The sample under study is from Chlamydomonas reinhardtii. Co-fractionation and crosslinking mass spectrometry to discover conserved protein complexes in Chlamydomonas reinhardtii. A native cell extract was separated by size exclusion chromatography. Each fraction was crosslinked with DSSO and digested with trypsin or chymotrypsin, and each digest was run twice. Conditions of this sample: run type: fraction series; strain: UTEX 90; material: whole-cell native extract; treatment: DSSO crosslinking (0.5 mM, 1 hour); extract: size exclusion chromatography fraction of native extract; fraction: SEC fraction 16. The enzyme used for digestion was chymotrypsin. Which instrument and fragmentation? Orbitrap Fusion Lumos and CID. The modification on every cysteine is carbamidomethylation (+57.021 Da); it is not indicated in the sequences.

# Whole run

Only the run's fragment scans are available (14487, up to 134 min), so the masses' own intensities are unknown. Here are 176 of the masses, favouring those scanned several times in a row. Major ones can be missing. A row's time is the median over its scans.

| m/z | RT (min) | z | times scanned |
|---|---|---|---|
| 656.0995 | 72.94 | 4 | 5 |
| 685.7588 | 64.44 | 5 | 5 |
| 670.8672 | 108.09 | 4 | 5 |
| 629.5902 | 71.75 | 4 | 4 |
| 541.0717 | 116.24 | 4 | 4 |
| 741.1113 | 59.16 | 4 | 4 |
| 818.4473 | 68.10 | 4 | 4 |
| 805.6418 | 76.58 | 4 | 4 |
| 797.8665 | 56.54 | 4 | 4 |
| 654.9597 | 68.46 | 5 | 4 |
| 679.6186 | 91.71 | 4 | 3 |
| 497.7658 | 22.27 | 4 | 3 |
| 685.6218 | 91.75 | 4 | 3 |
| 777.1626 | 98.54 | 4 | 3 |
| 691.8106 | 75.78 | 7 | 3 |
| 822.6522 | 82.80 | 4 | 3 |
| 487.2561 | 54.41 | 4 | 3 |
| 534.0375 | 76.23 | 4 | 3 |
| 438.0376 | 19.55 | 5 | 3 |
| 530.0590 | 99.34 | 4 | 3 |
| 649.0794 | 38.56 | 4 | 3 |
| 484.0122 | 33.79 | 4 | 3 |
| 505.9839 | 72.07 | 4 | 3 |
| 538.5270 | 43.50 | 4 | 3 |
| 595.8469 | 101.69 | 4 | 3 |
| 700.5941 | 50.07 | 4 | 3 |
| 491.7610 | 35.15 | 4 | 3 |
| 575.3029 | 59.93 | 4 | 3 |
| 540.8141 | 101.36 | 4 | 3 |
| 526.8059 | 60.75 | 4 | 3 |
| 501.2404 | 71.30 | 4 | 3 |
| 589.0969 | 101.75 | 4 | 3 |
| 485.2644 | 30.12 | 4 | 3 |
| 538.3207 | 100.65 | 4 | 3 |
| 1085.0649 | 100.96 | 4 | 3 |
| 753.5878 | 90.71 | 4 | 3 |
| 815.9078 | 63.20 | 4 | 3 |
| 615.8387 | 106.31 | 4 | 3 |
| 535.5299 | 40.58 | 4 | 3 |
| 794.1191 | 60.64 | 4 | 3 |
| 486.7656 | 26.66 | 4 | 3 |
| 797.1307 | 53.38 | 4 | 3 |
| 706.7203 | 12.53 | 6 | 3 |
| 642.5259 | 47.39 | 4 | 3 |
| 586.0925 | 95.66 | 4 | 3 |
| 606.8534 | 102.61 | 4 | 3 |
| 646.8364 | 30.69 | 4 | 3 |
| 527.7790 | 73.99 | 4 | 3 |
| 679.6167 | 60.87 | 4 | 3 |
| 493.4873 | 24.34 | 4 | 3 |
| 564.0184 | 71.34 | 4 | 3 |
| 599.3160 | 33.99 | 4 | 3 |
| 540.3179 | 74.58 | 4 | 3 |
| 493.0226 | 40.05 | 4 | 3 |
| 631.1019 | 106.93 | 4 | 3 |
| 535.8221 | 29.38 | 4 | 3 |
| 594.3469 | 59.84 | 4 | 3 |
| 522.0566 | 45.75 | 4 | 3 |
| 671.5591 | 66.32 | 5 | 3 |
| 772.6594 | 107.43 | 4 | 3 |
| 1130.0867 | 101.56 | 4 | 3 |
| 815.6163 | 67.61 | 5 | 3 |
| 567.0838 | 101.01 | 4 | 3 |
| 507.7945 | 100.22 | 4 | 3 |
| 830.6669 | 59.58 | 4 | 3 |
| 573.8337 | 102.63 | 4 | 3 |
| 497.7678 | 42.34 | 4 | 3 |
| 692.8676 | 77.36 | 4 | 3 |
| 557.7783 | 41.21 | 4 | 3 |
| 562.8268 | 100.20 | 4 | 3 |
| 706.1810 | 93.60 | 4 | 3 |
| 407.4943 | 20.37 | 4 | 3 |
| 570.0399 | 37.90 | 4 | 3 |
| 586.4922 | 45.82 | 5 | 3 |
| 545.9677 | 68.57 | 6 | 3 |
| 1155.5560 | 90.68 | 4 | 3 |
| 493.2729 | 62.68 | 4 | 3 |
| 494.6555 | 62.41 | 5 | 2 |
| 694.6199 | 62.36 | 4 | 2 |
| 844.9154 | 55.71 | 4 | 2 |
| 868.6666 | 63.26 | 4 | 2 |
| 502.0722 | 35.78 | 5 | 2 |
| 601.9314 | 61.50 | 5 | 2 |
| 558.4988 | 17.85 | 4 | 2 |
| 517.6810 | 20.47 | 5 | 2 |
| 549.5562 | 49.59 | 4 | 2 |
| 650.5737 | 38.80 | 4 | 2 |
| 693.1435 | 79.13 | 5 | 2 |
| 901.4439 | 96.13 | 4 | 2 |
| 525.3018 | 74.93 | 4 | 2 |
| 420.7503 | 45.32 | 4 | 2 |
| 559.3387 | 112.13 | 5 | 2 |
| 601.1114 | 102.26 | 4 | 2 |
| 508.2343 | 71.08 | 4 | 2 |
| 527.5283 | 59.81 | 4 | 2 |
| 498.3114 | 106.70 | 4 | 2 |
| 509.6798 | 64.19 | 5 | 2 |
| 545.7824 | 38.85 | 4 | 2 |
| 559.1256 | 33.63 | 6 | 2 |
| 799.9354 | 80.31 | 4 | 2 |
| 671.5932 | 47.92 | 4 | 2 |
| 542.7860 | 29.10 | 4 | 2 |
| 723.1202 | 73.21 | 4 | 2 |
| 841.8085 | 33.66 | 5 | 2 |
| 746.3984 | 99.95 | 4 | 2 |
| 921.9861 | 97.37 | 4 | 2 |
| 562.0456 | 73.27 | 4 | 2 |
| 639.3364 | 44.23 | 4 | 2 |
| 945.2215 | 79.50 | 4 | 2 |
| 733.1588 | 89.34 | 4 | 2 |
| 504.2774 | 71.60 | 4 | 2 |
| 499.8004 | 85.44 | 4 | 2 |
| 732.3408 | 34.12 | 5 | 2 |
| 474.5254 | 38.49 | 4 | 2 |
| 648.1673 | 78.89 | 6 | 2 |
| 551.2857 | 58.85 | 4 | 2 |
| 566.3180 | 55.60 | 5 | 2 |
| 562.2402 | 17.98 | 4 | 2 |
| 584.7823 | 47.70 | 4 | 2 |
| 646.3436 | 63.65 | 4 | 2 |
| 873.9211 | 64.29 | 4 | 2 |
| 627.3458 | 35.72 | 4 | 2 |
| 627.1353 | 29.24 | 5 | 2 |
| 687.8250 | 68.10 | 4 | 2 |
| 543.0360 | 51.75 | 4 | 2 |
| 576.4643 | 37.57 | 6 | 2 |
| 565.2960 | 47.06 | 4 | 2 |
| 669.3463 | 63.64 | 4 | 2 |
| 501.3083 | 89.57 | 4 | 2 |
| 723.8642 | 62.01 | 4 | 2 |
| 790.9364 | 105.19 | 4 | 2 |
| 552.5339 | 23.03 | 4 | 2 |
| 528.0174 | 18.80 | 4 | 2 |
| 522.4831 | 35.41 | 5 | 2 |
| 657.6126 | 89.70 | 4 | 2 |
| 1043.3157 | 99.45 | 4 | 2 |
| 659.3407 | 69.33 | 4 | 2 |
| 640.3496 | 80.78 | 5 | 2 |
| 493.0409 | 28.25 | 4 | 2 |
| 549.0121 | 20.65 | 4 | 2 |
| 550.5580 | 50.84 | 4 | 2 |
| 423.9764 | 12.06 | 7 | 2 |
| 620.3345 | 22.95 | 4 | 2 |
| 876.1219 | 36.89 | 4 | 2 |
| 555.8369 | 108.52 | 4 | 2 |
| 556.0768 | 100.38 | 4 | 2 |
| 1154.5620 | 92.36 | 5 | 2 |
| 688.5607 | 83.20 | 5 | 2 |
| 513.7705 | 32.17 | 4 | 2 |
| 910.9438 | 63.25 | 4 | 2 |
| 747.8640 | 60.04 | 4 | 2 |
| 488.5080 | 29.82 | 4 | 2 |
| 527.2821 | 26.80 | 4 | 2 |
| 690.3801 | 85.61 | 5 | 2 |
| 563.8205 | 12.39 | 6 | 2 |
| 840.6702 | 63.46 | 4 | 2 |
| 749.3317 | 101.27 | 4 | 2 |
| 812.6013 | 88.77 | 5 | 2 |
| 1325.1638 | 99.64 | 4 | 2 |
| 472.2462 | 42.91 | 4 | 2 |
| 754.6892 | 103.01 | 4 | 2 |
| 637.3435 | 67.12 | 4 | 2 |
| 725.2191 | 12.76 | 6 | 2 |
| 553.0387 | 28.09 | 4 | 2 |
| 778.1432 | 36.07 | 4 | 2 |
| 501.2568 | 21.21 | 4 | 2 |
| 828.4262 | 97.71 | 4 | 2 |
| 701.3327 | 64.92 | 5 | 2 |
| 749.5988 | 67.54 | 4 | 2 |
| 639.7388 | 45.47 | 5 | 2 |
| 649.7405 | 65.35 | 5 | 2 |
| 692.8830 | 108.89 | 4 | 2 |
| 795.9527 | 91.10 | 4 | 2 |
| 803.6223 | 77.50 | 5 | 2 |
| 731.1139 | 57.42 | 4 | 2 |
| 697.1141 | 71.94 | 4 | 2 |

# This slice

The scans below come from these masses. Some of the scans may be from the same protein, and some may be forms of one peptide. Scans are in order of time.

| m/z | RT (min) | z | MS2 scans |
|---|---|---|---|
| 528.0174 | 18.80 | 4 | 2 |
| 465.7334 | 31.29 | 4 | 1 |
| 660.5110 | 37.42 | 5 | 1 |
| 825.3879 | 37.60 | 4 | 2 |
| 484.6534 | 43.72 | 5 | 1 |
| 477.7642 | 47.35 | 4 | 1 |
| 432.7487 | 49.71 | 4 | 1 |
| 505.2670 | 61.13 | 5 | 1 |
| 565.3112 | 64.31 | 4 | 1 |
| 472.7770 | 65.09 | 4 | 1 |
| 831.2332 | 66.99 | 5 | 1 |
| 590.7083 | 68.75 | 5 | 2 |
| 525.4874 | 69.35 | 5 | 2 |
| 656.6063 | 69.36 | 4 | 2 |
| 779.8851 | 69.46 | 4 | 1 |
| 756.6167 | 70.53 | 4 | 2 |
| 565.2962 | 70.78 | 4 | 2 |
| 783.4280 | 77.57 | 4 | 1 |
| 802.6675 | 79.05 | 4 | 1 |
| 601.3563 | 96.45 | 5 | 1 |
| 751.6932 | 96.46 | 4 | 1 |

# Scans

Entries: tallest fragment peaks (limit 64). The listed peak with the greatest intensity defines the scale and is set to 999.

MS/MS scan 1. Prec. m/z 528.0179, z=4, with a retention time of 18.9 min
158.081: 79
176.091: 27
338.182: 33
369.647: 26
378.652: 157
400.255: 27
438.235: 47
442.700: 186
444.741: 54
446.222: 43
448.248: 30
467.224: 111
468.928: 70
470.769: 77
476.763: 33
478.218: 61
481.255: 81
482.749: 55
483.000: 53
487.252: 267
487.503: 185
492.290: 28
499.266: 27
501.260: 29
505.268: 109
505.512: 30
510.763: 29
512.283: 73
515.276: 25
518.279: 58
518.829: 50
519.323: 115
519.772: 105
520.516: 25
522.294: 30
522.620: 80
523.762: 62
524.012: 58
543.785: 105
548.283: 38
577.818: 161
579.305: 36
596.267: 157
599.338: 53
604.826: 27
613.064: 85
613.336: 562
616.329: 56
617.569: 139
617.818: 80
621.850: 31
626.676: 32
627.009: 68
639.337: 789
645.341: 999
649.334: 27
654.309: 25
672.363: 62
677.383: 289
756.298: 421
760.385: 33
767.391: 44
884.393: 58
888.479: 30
Identified fragments:
- 338.182: y2 +RY
- 467.224: y3 +E
- 596.267: y4 +E
- 756.298: y5 +C
- 378.652: y5^2
- 884.393: y6 +K
- 442.700: y6^2
- 478.218: y7^2 +A
- 470.769: b8^2
- 577.818: b10^2 +DV
- 613.336: b11^2 +A
- 677.383: b12^2 +K
- 505.268: b13^3 +C
- 548.283: b14^3 +E
- 369.647: y5-H2O^2
- 519.772: b9-NH3^2
- 604.826: b11-NH3^2
- 523.762: parent-NH3^4
- 524.012: parent-NH3^4 iso1
Top hit: SKRRVSPEDVAKCEERY
How sure: 0.90
Close rivals: -

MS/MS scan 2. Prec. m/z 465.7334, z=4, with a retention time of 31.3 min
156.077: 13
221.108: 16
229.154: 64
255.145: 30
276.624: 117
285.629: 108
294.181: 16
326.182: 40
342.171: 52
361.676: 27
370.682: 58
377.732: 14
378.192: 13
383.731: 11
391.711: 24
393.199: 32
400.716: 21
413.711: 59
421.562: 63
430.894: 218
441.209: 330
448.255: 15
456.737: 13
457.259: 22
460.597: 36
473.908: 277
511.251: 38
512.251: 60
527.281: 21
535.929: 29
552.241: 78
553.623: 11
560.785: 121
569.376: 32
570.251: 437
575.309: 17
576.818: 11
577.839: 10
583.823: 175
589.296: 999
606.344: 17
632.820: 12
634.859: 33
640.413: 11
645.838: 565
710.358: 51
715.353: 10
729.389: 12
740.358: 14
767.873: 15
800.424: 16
Identified fragments:
- 156.077: y1 +H
- 255.145: y2 +V
- 326.182: y3 +A
- 441.209: y4 +D
- 221.108: y4^2
- 570.251: y5 +E
- 285.629: y5^2
- 342.171: y6^2 +I
- 740.358: y7 +G
- 370.682: y7^2
- 511.251: b8^2
- 560.785: b9^2 +V
- 589.296: b10^2 +G
- 393.199: b10^3
- 645.838: b11^2 +I
- 430.894: b11^3
- 710.358: b12^2 +E
- 473.908: b12^3
- 767.873: b13^2 +D
- 512.251: b13^3
- 535.929: b14^3 +A
- 552.241: y5-H2O
- 276.624: y5-H2O^2
- 361.676: y7-H2O^2
Top hit: LEKRYSDEVGIEDAVH
How sure: 0.99
Close rivals: -

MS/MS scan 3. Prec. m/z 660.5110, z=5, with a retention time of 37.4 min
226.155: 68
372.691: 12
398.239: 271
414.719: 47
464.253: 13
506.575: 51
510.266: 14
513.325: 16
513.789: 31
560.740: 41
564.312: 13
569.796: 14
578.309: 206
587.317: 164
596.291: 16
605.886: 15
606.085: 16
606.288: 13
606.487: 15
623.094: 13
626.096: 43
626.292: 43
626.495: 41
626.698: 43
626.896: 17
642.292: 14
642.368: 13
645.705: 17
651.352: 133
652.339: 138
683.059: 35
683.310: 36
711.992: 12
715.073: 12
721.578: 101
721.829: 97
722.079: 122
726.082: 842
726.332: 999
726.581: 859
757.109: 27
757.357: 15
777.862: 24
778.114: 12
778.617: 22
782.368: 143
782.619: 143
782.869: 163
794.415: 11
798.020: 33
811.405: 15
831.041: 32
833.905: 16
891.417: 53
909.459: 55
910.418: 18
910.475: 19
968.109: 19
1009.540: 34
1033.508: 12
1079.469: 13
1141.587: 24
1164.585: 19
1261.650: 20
Identified fragments:
- 398.239: y4
- 506.575: y14^3
- 605.886: y27^5
- 626.096: y28^5 +T
- 510.266: b5
- 833.905: b15^2
- 891.417: b16^2 +D
- 1079.469: b19^2 +TCD
- 606.085: y27^5 iso1
- 606.288: y27^5 iso2
- 606.487: y27^5 iso3
- 626.292: y28^5 iso1
- 626.495: y28^5 iso2
- 626.698: y28^5 iso3
Top hit: TATHVEENVRETLGEDTCDARRSASDPKPG
How sure: 0.60
Close rivals: -

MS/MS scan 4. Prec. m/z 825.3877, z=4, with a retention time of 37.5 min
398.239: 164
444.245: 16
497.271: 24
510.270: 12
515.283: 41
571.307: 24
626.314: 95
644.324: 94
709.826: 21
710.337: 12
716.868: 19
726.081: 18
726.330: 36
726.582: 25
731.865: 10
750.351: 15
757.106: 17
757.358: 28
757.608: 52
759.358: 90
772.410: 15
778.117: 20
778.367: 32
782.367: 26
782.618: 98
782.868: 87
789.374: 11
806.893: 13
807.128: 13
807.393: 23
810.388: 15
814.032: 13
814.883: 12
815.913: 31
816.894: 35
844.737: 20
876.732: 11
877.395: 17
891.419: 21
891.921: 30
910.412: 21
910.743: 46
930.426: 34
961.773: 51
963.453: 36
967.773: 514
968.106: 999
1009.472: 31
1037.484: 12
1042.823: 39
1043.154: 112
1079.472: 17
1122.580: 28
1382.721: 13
Identified fragments:
- 398.239: y4
- 571.307: y11^2
- 759.358: y14^2 +TCD
- 930.426: y25^3
- 963.453: y26^3 +V
- 757.106: y27^4 +H
- 782.367: y28^4 +T
- 510.270: b5
- 891.419: b16^2
- 1079.472: b19^2 +TCD
- 876.732: b23^3
- 967.773: b26^3 +ASD
- 1042.823: b28^3 +PK
- 731.865: b13-H2O^2
- 757.358: y27^4 iso1
- 757.608: y27^4 iso2
- 891.921: b16^2 iso1
- 968.106: b26^3 iso1
- 1043.154: b28^3 iso1
Top hit: TATHVEENVRETLGEDTCDARRSASDPKPG
How sure: 0.60
Close rivals: -

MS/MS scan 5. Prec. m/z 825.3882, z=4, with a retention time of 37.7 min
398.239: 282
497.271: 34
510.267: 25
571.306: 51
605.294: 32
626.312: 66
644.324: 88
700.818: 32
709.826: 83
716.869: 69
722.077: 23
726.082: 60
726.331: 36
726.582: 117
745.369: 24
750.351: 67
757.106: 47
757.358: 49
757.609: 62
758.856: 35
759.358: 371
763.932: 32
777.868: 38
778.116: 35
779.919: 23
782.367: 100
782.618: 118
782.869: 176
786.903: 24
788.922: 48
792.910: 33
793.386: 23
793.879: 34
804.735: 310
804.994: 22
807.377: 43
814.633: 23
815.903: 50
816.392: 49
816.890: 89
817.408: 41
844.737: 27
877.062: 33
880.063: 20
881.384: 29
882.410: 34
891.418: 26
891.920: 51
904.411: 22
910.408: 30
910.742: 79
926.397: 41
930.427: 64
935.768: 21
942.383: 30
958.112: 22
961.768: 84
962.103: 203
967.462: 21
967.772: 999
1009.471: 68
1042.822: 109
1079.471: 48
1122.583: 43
Identified fragments:
- 398.239: y4
- 571.306: y11^2
- 759.358: y14^2 +TCD
- 930.427: y25^3
- 757.106: y27^4 +HV
- 782.367: y28^4 +T
- 510.267: b5
- 891.418: b16^2
- 1079.471: b19^2 +TCD
- 967.772: b26^3
- 1042.822: b28^3 +PK
- 757.358: y27^4 iso1
- 757.609: y27^4 iso2
- 782.618: y28^4 iso1
- 782.869: y28^4 iso2
- 891.920: b16^2 iso1
Top hit: TATHVEENVRETLGEDTCDARRSASDPKPG
How sure: 0.60
Close rivals: -

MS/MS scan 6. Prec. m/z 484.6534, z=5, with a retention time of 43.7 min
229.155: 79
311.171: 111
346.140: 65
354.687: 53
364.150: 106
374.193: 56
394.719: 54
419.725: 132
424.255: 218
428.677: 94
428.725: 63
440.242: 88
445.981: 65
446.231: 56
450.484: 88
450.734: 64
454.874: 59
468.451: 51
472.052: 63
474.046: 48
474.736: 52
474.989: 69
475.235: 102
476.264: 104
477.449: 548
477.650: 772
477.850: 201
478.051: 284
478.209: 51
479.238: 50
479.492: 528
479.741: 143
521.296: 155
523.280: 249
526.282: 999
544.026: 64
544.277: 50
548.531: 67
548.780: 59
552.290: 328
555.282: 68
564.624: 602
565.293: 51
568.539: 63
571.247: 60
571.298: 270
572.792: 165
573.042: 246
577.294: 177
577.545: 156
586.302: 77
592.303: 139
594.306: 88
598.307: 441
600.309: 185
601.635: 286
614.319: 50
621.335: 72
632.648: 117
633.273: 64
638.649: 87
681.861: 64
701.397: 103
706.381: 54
Identified fragments: none
Top hit: unidentified

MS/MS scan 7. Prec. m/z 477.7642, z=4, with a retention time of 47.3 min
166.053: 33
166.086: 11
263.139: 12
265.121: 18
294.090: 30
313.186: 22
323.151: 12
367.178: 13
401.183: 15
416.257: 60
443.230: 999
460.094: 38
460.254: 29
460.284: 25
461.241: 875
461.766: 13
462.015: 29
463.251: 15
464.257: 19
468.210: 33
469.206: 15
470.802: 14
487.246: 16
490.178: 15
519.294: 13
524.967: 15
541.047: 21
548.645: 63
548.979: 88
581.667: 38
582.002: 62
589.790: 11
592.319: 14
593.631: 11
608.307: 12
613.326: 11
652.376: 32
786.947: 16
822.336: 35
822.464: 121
Identified fragments: none
Top hit: unidentified

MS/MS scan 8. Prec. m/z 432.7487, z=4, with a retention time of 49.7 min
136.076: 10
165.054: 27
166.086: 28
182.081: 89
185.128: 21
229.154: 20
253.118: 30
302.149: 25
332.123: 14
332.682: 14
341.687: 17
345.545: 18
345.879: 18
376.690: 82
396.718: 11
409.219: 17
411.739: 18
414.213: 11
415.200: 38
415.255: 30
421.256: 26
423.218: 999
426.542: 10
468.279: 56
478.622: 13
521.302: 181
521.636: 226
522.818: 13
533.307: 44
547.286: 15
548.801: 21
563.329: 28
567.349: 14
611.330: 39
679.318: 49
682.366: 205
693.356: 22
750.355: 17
Identified fragments:
- 166.086: y1 +F
- 693.356: y5
- 396.718: y6^2 +V
- 411.739: b7^2
- 468.279: b8^2 +L
- 345.545: b9^3 +V
- 521.302: b13^3
- 547.286: y4-NH3
- 345.879: b9^3 iso1
- 521.636: b13^3 iso1
Top hit: RQQRPGVLVERLEF as its M+1 isotope
How sure: 0.85
Close rivals: -

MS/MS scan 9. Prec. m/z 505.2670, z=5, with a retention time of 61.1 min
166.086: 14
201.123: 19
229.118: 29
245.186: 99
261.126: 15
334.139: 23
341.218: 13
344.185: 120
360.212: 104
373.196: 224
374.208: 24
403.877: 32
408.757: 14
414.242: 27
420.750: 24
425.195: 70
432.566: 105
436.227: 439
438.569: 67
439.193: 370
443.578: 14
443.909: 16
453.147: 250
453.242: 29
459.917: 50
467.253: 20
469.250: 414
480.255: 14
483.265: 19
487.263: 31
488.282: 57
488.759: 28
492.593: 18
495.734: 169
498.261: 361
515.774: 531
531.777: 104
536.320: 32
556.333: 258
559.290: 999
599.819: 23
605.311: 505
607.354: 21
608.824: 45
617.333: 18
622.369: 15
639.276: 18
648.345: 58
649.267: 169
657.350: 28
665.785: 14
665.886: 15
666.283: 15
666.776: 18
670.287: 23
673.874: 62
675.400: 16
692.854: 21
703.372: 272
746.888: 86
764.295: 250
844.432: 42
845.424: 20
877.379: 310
Identified fragments:
- 166.086: y1 +F
- 515.774: y10^2
- 344.185: y10^3
- 559.290: y11^2 +S
- 373.196: y11^3
- 608.824: y12^2 +V
- 657.350: y13^2 +P
- 438.569: y13^3
- 467.253: b7^2
- 531.777: b8^2 +E
- 605.311: b9^2 +F
- 403.877: b9^3
- 436.227: b10^3 +P
- 703.372: b11^2 +V
- 469.250: b11^3
- 746.888: b12^2 +S
- 498.261: b12^3
- 599.819: y12-H2O^2
- 648.345: y13-H2O^2
Top hit: RTRFPQFEFPVSPGKPGQRSGF
How sure: 0.90
Close rivals: -

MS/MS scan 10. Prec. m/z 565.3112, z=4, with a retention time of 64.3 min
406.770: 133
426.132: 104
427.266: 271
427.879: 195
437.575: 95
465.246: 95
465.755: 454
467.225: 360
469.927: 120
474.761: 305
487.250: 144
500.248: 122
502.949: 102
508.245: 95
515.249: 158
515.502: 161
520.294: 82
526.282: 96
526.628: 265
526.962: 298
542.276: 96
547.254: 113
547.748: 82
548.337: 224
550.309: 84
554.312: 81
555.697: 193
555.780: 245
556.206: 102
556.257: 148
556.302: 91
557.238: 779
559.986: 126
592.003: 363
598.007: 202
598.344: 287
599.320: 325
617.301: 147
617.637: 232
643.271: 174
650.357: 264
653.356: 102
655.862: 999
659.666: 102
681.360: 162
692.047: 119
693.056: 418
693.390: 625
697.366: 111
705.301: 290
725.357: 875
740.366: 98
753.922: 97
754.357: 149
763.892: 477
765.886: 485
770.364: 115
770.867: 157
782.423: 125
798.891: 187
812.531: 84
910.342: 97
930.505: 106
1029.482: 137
Identified fragments:
- 467.225: y3 +ERY
- 681.360: y5 +TI
- 474.761: y8^2 +PVA
- 526.282: y19^4
- 599.320: b11^2
- 655.862: b12^2 +L
- 437.575: b12^3
- 469.927: b13^3 +P
- 753.922: b14^2 +V
- 502.949: b14^3
- 526.628: b15^3 +A
- 598.007: b17^3 +TI
- 693.056: b19^3 +ER
- 930.505: y8-H2O
- 465.755: y8-H2O^2
- 526.962: b15^3 iso1
- 598.344: b17^3 iso1
- 693.390: b19^3 iso1
Top hit: RRTALQAEAEALPVATIERY
How sure: 0.90
Close rivals: -

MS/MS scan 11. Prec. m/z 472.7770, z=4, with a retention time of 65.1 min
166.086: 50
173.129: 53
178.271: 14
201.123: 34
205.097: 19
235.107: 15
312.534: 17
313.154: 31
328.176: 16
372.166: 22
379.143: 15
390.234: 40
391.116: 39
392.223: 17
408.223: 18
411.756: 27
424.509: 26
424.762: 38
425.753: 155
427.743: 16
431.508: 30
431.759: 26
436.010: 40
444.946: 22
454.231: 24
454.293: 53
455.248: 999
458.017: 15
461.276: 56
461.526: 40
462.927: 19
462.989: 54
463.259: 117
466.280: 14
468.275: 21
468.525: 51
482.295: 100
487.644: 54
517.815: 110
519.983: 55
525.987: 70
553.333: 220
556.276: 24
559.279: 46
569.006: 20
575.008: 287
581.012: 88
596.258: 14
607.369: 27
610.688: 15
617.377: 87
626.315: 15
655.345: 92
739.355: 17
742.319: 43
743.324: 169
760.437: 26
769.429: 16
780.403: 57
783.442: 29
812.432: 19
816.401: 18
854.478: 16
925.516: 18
Identified fragments:
- 166.086: y1 +F
- 313.154: y2 +F
- 556.276: y4 +KD
- 655.345: y5 +V
- 328.176: y5^2
- 783.442: y6 +K
- 392.223: y6^2
- 854.478: y7 +A
- 427.743: y7^2
- 925.516: y8 +A
- 463.259: y8^2
- 390.234: b7^2
- 425.753: b8^2 +A
- 482.295: b9^2 +I
- 517.815: b10^2 +A
- 553.333: b11^2 +A
- 617.377: b12^2 +K
- 444.946: b13^3 +V
- 487.644: b14^3 +K
- 525.987: b15^3 +D
- 575.008: b16^3 +F
- 468.275: parent-H2O^4
- 468.525: parent-NH3^4
Top hit: RGRLAPQAIAAKVKDFF
How sure: 0.99
Close rivals: -

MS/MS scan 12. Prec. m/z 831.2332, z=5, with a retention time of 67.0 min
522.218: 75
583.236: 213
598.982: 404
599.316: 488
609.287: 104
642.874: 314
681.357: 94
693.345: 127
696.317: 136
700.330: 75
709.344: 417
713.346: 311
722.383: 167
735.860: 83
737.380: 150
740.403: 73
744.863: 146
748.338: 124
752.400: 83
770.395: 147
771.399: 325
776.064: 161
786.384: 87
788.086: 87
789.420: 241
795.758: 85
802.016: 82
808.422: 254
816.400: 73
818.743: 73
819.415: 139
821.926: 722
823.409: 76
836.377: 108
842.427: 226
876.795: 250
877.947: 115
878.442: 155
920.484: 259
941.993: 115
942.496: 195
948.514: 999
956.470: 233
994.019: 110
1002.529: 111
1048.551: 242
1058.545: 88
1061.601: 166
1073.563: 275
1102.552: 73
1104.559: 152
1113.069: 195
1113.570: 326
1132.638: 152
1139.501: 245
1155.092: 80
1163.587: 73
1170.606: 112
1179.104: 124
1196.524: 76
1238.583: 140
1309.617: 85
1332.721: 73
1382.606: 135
Identified fragments:
- 642.874: y11^2
- 920.484: y16^2
- 994.019: y17^2 +F
- 1058.545: y18^2 +E
- 1179.104: y20^2 +QL
- 598.982: b19^3
- 722.383: b22^3 +QLE
- 771.399: b23^3 +F
- 956.470: b28^3
- 1102.552: b32^3
- 1170.606: y20-NH3^2
- 599.316: b19^3 iso1
Top hit: AAARAAKAAARRGAEGEADQLEFPDEVDVPLETPARVRF as its M+1 isotope
How sure: 0.60
Close rivals: -

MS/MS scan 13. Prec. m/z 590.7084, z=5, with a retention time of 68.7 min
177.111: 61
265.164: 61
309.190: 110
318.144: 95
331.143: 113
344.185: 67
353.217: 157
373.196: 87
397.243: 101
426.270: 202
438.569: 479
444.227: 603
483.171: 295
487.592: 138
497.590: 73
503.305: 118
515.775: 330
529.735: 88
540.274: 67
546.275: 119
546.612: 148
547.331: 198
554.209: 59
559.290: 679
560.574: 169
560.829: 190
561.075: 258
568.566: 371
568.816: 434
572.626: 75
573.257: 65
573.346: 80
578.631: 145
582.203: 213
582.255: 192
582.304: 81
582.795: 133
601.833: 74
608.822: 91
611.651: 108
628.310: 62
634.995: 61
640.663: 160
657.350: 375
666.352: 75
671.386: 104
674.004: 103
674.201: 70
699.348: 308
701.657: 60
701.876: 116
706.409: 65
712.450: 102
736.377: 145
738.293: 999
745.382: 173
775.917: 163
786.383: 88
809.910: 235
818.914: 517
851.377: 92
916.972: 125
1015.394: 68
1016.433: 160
Relative to scan 9, this peptide measures about 427.21 Da heavier. The peaks in common include that scan's y10^2, y10^3, y11^2, y11^3, y12^2, y13^2 and y13^3. Shifted by that mass, divided by the ion's charge: scan 9's b8^2 to 745.382 (b12^2 here), b9^2 to 818.914 (b13^2 here), b9^3 to 546.275 (b13^3 here), b10^3 to 578.631 (b14^3 here), b11^2 to 916.972 (b15^2 here).
Identified fragments:
- 515.775: y10^2
- 344.185: y10^3
- 559.290: y11^2 +S
- 373.196: y11^3
- 608.822: y12^2 +V
- 657.350: y13^2 +P
- 438.569: y13^3
- 487.592: y14^3 +F
- 745.382: b12^2
- 818.914: b13^2 +F
- 546.275: b13^3
- 578.631: b14^3 +P
- 916.972: b15^2 +V
- 611.651: b15^3
- 640.663: b16^3 +S
- 736.377: b12-H2O^2
- 809.910: b13-H2O^2
- 546.612: b13^3 iso1
Top hit: EQGLRTRFPQFEFPVSPGKPGQRSGF
How sure: 0.60
Close rivals: -

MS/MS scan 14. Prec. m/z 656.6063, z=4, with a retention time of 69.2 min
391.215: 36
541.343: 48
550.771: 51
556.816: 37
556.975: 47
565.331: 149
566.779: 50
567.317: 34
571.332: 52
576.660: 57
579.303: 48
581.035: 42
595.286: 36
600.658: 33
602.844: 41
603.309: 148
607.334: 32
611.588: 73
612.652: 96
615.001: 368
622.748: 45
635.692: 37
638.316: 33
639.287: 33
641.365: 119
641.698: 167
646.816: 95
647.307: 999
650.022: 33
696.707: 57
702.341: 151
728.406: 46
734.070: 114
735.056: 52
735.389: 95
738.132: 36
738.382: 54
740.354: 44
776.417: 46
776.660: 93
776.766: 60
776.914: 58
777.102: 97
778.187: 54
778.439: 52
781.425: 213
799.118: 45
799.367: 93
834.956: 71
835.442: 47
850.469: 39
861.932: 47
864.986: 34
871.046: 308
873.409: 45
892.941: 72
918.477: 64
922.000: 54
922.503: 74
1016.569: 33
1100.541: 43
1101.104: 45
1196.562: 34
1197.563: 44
Identified fragments:
- 781.425: y6
- 391.215: y6^2
- 641.365: y16^3
- 702.341: b6
- 576.660: b15^3
- 922.000: b16^2 +D
- 615.001: b16^3
- 734.070: b19^3 +PFI
- 776.766: b20^3 +K
- 641.698: y16^3 iso1
- 777.102: b20^3 iso1
- 922.503: b16^2 iso1
Top hit: RTLSEDVKNKLKESVDPFIKNY
How sure: 0.60
Close rivals: -

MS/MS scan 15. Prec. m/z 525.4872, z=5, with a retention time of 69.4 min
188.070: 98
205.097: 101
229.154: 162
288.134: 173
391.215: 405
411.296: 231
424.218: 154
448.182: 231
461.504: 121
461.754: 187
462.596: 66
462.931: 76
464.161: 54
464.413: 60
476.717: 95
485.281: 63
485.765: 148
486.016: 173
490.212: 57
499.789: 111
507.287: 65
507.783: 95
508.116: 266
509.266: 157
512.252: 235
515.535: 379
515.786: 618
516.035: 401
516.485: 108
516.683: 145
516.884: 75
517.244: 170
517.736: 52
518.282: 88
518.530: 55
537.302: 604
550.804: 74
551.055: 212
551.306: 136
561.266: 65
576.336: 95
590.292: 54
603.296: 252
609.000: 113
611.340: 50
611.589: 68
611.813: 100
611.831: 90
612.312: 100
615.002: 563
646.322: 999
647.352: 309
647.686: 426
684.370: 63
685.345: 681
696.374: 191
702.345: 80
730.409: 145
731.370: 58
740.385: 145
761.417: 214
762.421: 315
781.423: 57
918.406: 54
Identified fragments:
- 424.218: y3 +KNY
- 537.302: y4 +I
- 684.370: y5 +F
- 781.423: y6 +P
- 391.215: y6^2
- 702.345: b6
- 615.002: b16^3
- 647.352: b17^3 +P
- 696.374: b18^3 +F
- 647.686: b17^3 iso1
Top hit: RTLSEDVKNKLKESVDPFIKNY
How sure: 0.60
Close rivals: -

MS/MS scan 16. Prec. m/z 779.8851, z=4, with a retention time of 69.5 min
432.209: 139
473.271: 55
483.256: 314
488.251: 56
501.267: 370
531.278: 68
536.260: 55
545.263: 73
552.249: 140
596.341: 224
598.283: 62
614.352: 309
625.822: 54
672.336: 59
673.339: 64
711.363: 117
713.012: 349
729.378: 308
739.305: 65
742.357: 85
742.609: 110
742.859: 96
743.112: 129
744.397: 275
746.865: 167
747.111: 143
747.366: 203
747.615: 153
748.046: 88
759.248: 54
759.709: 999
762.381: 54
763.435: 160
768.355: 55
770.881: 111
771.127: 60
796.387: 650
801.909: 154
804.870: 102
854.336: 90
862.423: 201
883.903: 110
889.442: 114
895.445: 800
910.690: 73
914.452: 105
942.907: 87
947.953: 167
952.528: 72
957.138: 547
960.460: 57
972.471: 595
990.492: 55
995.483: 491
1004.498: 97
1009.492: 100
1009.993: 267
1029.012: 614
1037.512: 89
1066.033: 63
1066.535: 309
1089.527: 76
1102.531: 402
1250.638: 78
Identified fragments:
- 432.209: y4
- 531.278: y5 +V
- 729.378: y7 +PT
- 796.387: b22^3
- 862.423: b24^3 +PT
- 895.445: b25^3 +V
- 914.452: b26^3 +G
- 957.138: b27^3 +Q
- 995.483: b28^3 +D
- 711.363: y7-H2O
- 483.256: internal-PTVGQ
- 598.283: internal-PTVGQD
Top hit: ELVDAARSEEEVKAAAERGEVM(+15.99)PTVGQDL as its M+1 isotope
How sure: 0.75
Close rivals: -

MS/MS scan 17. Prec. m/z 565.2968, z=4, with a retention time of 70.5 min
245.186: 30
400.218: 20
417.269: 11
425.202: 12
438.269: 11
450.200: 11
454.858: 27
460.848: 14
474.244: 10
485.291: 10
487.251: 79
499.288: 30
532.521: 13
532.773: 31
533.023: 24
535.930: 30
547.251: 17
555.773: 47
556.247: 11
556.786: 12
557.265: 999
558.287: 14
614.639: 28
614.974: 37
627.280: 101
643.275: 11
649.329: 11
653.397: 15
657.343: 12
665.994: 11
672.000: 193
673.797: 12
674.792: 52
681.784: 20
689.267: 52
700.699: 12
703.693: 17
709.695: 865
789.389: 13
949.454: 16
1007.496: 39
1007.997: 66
Identified fragments:
- 245.186: y2 +LL
- 417.269: y4 +TA
- 653.397: y6 +VH
- 535.930: b14^3
- 614.639: b16^3 +VH
- 1007.496: b18^2 +TA
- 672.000: b18^3
- 709.695: b19^3 +L
- 614.974: b16^3 iso1
- 1007.997: b18^2 iso1
Top hit: LEKRYSDEVGIEDAVHTALL
How sure: 0.60
Close rivals: -

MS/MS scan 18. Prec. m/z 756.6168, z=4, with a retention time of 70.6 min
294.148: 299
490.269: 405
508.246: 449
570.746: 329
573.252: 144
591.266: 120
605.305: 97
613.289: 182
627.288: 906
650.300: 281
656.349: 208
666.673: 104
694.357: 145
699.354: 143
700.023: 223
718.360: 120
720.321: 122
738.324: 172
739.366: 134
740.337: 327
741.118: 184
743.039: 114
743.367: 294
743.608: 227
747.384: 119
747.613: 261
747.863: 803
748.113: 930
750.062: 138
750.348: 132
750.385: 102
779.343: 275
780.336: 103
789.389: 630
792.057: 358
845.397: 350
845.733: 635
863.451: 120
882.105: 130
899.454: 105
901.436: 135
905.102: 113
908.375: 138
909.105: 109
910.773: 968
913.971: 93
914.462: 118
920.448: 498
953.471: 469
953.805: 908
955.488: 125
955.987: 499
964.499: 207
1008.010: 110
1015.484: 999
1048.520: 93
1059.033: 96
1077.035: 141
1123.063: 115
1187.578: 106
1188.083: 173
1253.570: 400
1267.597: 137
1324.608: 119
Identified fragments:
- 294.148: y2 +KM(+15.99)
- 490.269: y4 +PV
- 650.300: y5 +C
- 779.343: y6 +E
- 908.375: y7 +E
- 882.105: y24^3
- 920.448: y25^3 +D
- 913.971: b17^2
- 964.499: b18^2 +T
- 1008.010: b19^2 +S
- 1123.063: b21^2 +TE
- 1187.578: b22^2 +E
- 792.057: b22^3
- 1267.597: b23^2 +C
- 845.397: b23^3
- 910.773: b25^3 +PV
- 953.471: b26^3 +K
- 955.488: b18-H2O^2
- 955.987: b18-NH3^2
- 845.733: b23^3 iso1
- 953.805: b26^3 iso1
- 1188.083: b22^2 iso1
Top hit: TYDGIEHIKSAIRAAEATSTEECPVKM(+15.99)
How sure: 0.90
Close rivals: -

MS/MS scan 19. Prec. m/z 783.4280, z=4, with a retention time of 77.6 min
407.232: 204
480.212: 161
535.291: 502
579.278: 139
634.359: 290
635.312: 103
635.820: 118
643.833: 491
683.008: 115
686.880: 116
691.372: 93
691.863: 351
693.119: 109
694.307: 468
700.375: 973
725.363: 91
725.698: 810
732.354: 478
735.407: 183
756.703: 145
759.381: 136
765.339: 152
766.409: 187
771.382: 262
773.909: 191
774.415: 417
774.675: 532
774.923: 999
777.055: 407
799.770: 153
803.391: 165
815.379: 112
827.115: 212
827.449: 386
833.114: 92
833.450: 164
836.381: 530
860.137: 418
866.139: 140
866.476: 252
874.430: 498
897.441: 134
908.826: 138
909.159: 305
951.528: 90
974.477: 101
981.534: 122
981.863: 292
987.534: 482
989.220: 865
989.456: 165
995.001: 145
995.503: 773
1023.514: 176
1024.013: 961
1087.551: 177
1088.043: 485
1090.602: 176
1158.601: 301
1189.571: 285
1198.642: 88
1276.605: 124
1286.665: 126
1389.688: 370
Identified fragments:
- 407.232: y3 +KIM(+15.99)
- 535.291: y4 +Q
- 634.359: y5 +V
- 735.407: y6 +T
- 987.534: y28^3
- 1198.642: b24^2
- 833.114: b25^3 +T
- 866.139: b26^3 +V
- 908.826: b27^3 +Q
- 951.528: b28^3 +K
- 989.220: b29^3 +I
- 833.450: b25^3 iso1
- 866.476: b26^3 iso1
- 909.159: b27^3 iso1
Top hit: GISATDGVVIATEKKLPSALVDETTVQKIM(+15.99)
How sure: 0.90
Close rivals: -

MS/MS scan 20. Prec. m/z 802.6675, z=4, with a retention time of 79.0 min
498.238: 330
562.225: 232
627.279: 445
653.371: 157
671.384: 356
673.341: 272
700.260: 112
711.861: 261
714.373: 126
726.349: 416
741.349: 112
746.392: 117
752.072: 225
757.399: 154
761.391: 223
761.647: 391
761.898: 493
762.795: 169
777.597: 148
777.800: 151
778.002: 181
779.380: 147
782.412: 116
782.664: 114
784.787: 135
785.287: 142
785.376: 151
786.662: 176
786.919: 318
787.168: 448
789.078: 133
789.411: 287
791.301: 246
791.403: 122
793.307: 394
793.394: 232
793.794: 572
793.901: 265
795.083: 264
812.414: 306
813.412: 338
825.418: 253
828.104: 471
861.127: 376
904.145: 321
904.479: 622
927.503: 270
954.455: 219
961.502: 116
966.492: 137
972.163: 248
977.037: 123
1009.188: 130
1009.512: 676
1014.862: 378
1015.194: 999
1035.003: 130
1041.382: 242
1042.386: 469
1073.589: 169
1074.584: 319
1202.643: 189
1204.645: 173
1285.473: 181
Identified fragments:
- 498.238: y4
- 627.279: y5 +E
- 726.349: y6 +V
- 825.418: y7 +V
- 954.455: y8 +E
- 714.373: b20^3
- 752.072: b21^3 +L
- 795.083: b22^3 +E
- 828.104: b23^3 +V
- 861.127: b24^3 +V
- 904.145: b25^3 +E
- 972.163: b27^3 +GM(+15.99)
- 1014.862: b28^3 +K
- 904.479: b25^3 iso1
- 1015.194: b28^3 iso1
Top hit: EKVGKEGVITVNDGKTLENELEVVEGM(+15.99)KF
How sure: 0.90
Close rivals: -

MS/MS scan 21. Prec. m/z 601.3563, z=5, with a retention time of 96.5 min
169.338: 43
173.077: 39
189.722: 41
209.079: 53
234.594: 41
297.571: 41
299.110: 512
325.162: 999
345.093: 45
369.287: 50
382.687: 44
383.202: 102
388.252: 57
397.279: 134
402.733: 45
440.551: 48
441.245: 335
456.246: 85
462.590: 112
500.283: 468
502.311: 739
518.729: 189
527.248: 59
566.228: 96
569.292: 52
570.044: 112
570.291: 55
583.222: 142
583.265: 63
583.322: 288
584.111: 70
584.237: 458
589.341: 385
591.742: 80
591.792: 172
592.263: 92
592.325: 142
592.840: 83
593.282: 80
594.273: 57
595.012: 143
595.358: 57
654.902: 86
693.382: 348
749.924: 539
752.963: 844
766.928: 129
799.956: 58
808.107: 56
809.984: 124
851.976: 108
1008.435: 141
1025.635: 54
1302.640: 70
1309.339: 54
Identified fragments:
- 654.902: y11^2
- 752.963: y13^2 +PV
- 502.311: y13^3
- 693.382: b12^2
- 462.590: b12^3
- 749.924: b13^2 +L
- 500.283: b13^3
- 595.358: y5-NH3
Top hit: ICEKRISGLQSLLPVLEKVVQVQRPL
How sure: 0.60
Close rivals: -

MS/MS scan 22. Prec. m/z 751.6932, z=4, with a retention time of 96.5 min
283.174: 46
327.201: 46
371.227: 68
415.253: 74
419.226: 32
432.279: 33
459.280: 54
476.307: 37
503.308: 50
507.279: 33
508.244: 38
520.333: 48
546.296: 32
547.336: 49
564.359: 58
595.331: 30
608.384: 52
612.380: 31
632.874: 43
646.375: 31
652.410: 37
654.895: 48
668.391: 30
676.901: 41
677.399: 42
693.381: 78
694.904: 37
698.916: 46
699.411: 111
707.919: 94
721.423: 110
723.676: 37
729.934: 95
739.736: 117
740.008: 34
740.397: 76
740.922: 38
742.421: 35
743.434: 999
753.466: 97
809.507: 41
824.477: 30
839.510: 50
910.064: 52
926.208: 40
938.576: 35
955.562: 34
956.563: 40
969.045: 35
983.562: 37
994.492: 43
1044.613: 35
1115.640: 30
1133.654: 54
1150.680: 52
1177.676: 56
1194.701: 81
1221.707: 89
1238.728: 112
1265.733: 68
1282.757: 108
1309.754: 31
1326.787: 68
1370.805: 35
Identified fragments:
- 612.380: y5
- 839.510: y7 +VQ
- 938.576: y8 +V
- 654.895: y11^2 +LEK
- 809.507: y14^2 +LPV
- 693.381: b12^2
- 969.045: b17^2
- 646.375: b17^3
- 1309.754: b23^2
- 740.922: b13-H2O^2
Top hit: ICEKRISGLQSLLPVLEKVVQVQRPL as its M+1 isotope
How sure: 0.90
Close rivals: -

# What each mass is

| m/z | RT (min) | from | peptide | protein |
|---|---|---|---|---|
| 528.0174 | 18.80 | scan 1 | SKRRVSPEDVAKCEERY | S1 motif domain-containing protein (A0A2K3D261) |
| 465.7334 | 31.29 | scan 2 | LEKRYSDEVGIEDAVH | Proteasome subunit alpha type (A8JEW4) |
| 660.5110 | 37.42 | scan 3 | TATHVEENVRETLGEDTCDARRSASDPKPG (uncertain) | Phosphoglycerate mutase (A0A2K3DQE1), if the peptide is right |
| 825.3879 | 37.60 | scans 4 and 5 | TATHVEENVRETLGEDTCDARRSASDPKPG (uncertain) | Phosphoglycerate mutase (A0A2K3DQE1), if the peptide is right |
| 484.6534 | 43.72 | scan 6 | unknown | - |
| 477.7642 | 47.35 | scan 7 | unknown | - |
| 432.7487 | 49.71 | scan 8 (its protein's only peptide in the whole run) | RQQRPGVLVERLEF as its M+1 isotope | Bms1-type G domain-containing protein (A0A2K3CVJ5) (rests on one peptide) |
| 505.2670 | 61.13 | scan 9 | RTRFPQFEFPVSPGKPGQRSGF | Phosphoglycerate mutase (A0A2K3DQE1) |
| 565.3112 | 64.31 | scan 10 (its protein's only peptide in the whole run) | RRTALQAEAEALPVATIERY | PF6 protein (Q9ATK5) (rests on one peptide) |
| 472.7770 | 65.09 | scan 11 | RGRLAPQAIAAKVKDFF | Glutamine-dependent NAD(+) synthetase (C4PG67) |
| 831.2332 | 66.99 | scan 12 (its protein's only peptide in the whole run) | AAARAAKAAARRGAEGEADQLEFPDEVDVPLETPARVRF as its M+1 isotope (uncertain) | Bms1-type G domain-containing protein (A0A2K3CVJ5), if the peptide is right (rests on one peptide) |
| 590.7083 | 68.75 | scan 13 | EQGLRTRFPQFEFPVSPGKPGQRSGF (uncertain) | Phosphoglycerate mutase (A0A2K3DQE1), if the peptide is right |
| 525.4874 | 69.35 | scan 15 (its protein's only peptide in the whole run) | RTLSEDVKNKLKESVDPFIKNY (uncertain) | Uncharacterized protein (A8JEG6), if the peptide is right (rests on one peptide) |
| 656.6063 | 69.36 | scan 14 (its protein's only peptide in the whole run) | RTLSEDVKNKLKESVDPFIKNY (uncertain) | Uncharacterized protein (A8JEG6), if the peptide is right (rests on one peptide) |
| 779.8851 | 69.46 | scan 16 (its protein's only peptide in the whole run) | ELVDAARSEEEVKAAAERGEVM(+15.99)PTVGQDL as its M+1 isotope (uncertain) | aspartate--tRNA ligase (A8J1X8), if the peptide is right (rests on one peptide) |
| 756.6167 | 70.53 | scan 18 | TYDGIEHIKSAIRAAEATSTEECPVKM(+15.99) | S1 motif domain-containing protein (A0A2K3D261) |
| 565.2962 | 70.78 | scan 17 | LEKRYSDEVGIEDAVHTALL (uncertain) | Proteasome subunit alpha type (A8JEW4), if the peptide is right |
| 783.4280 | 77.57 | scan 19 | GISATDGVVIATEKKLPSALVDETTVQKIM(+15.99) | Proteasome subunit alpha type (A8JEW4) |
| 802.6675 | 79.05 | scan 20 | EKVGKEGVITVNDGKTLENELEVVEGM(+15.99)KF | cpn60C |
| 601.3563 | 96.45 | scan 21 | ICEKRISGLQSLLPVLEKVVQVQRPL (uncertain) | cpn60C, if the peptide is right |
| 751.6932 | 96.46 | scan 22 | ICEKRISGLQSLLPVLEKVVQVQRPL as its M+1 isotope | cpn60C |

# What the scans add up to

- Scans 1 and 18: 2 peptides of S1 motif domain-containing protein (CHLRE_12g490000v5, A0A2K3D261). These scans cover residues 87-103 and 206-232 of its 333 residues.
- Scans 2 and 19: 2 peptides of Proteasome subunit alpha type (CHLRE_08g373250v5, A8JEW4). These scans cover residues 37-66 and 174-189 of its 235 residues. Scan 17 may belong here too.
- Scans 20 and 22: 2 peptides of Mitochondrial chaperonin 60 (cpn60C, I2FKQ9). These scans cover residues 194-222 and 249-274 of its 571 residues. Scan 21 may belong here too.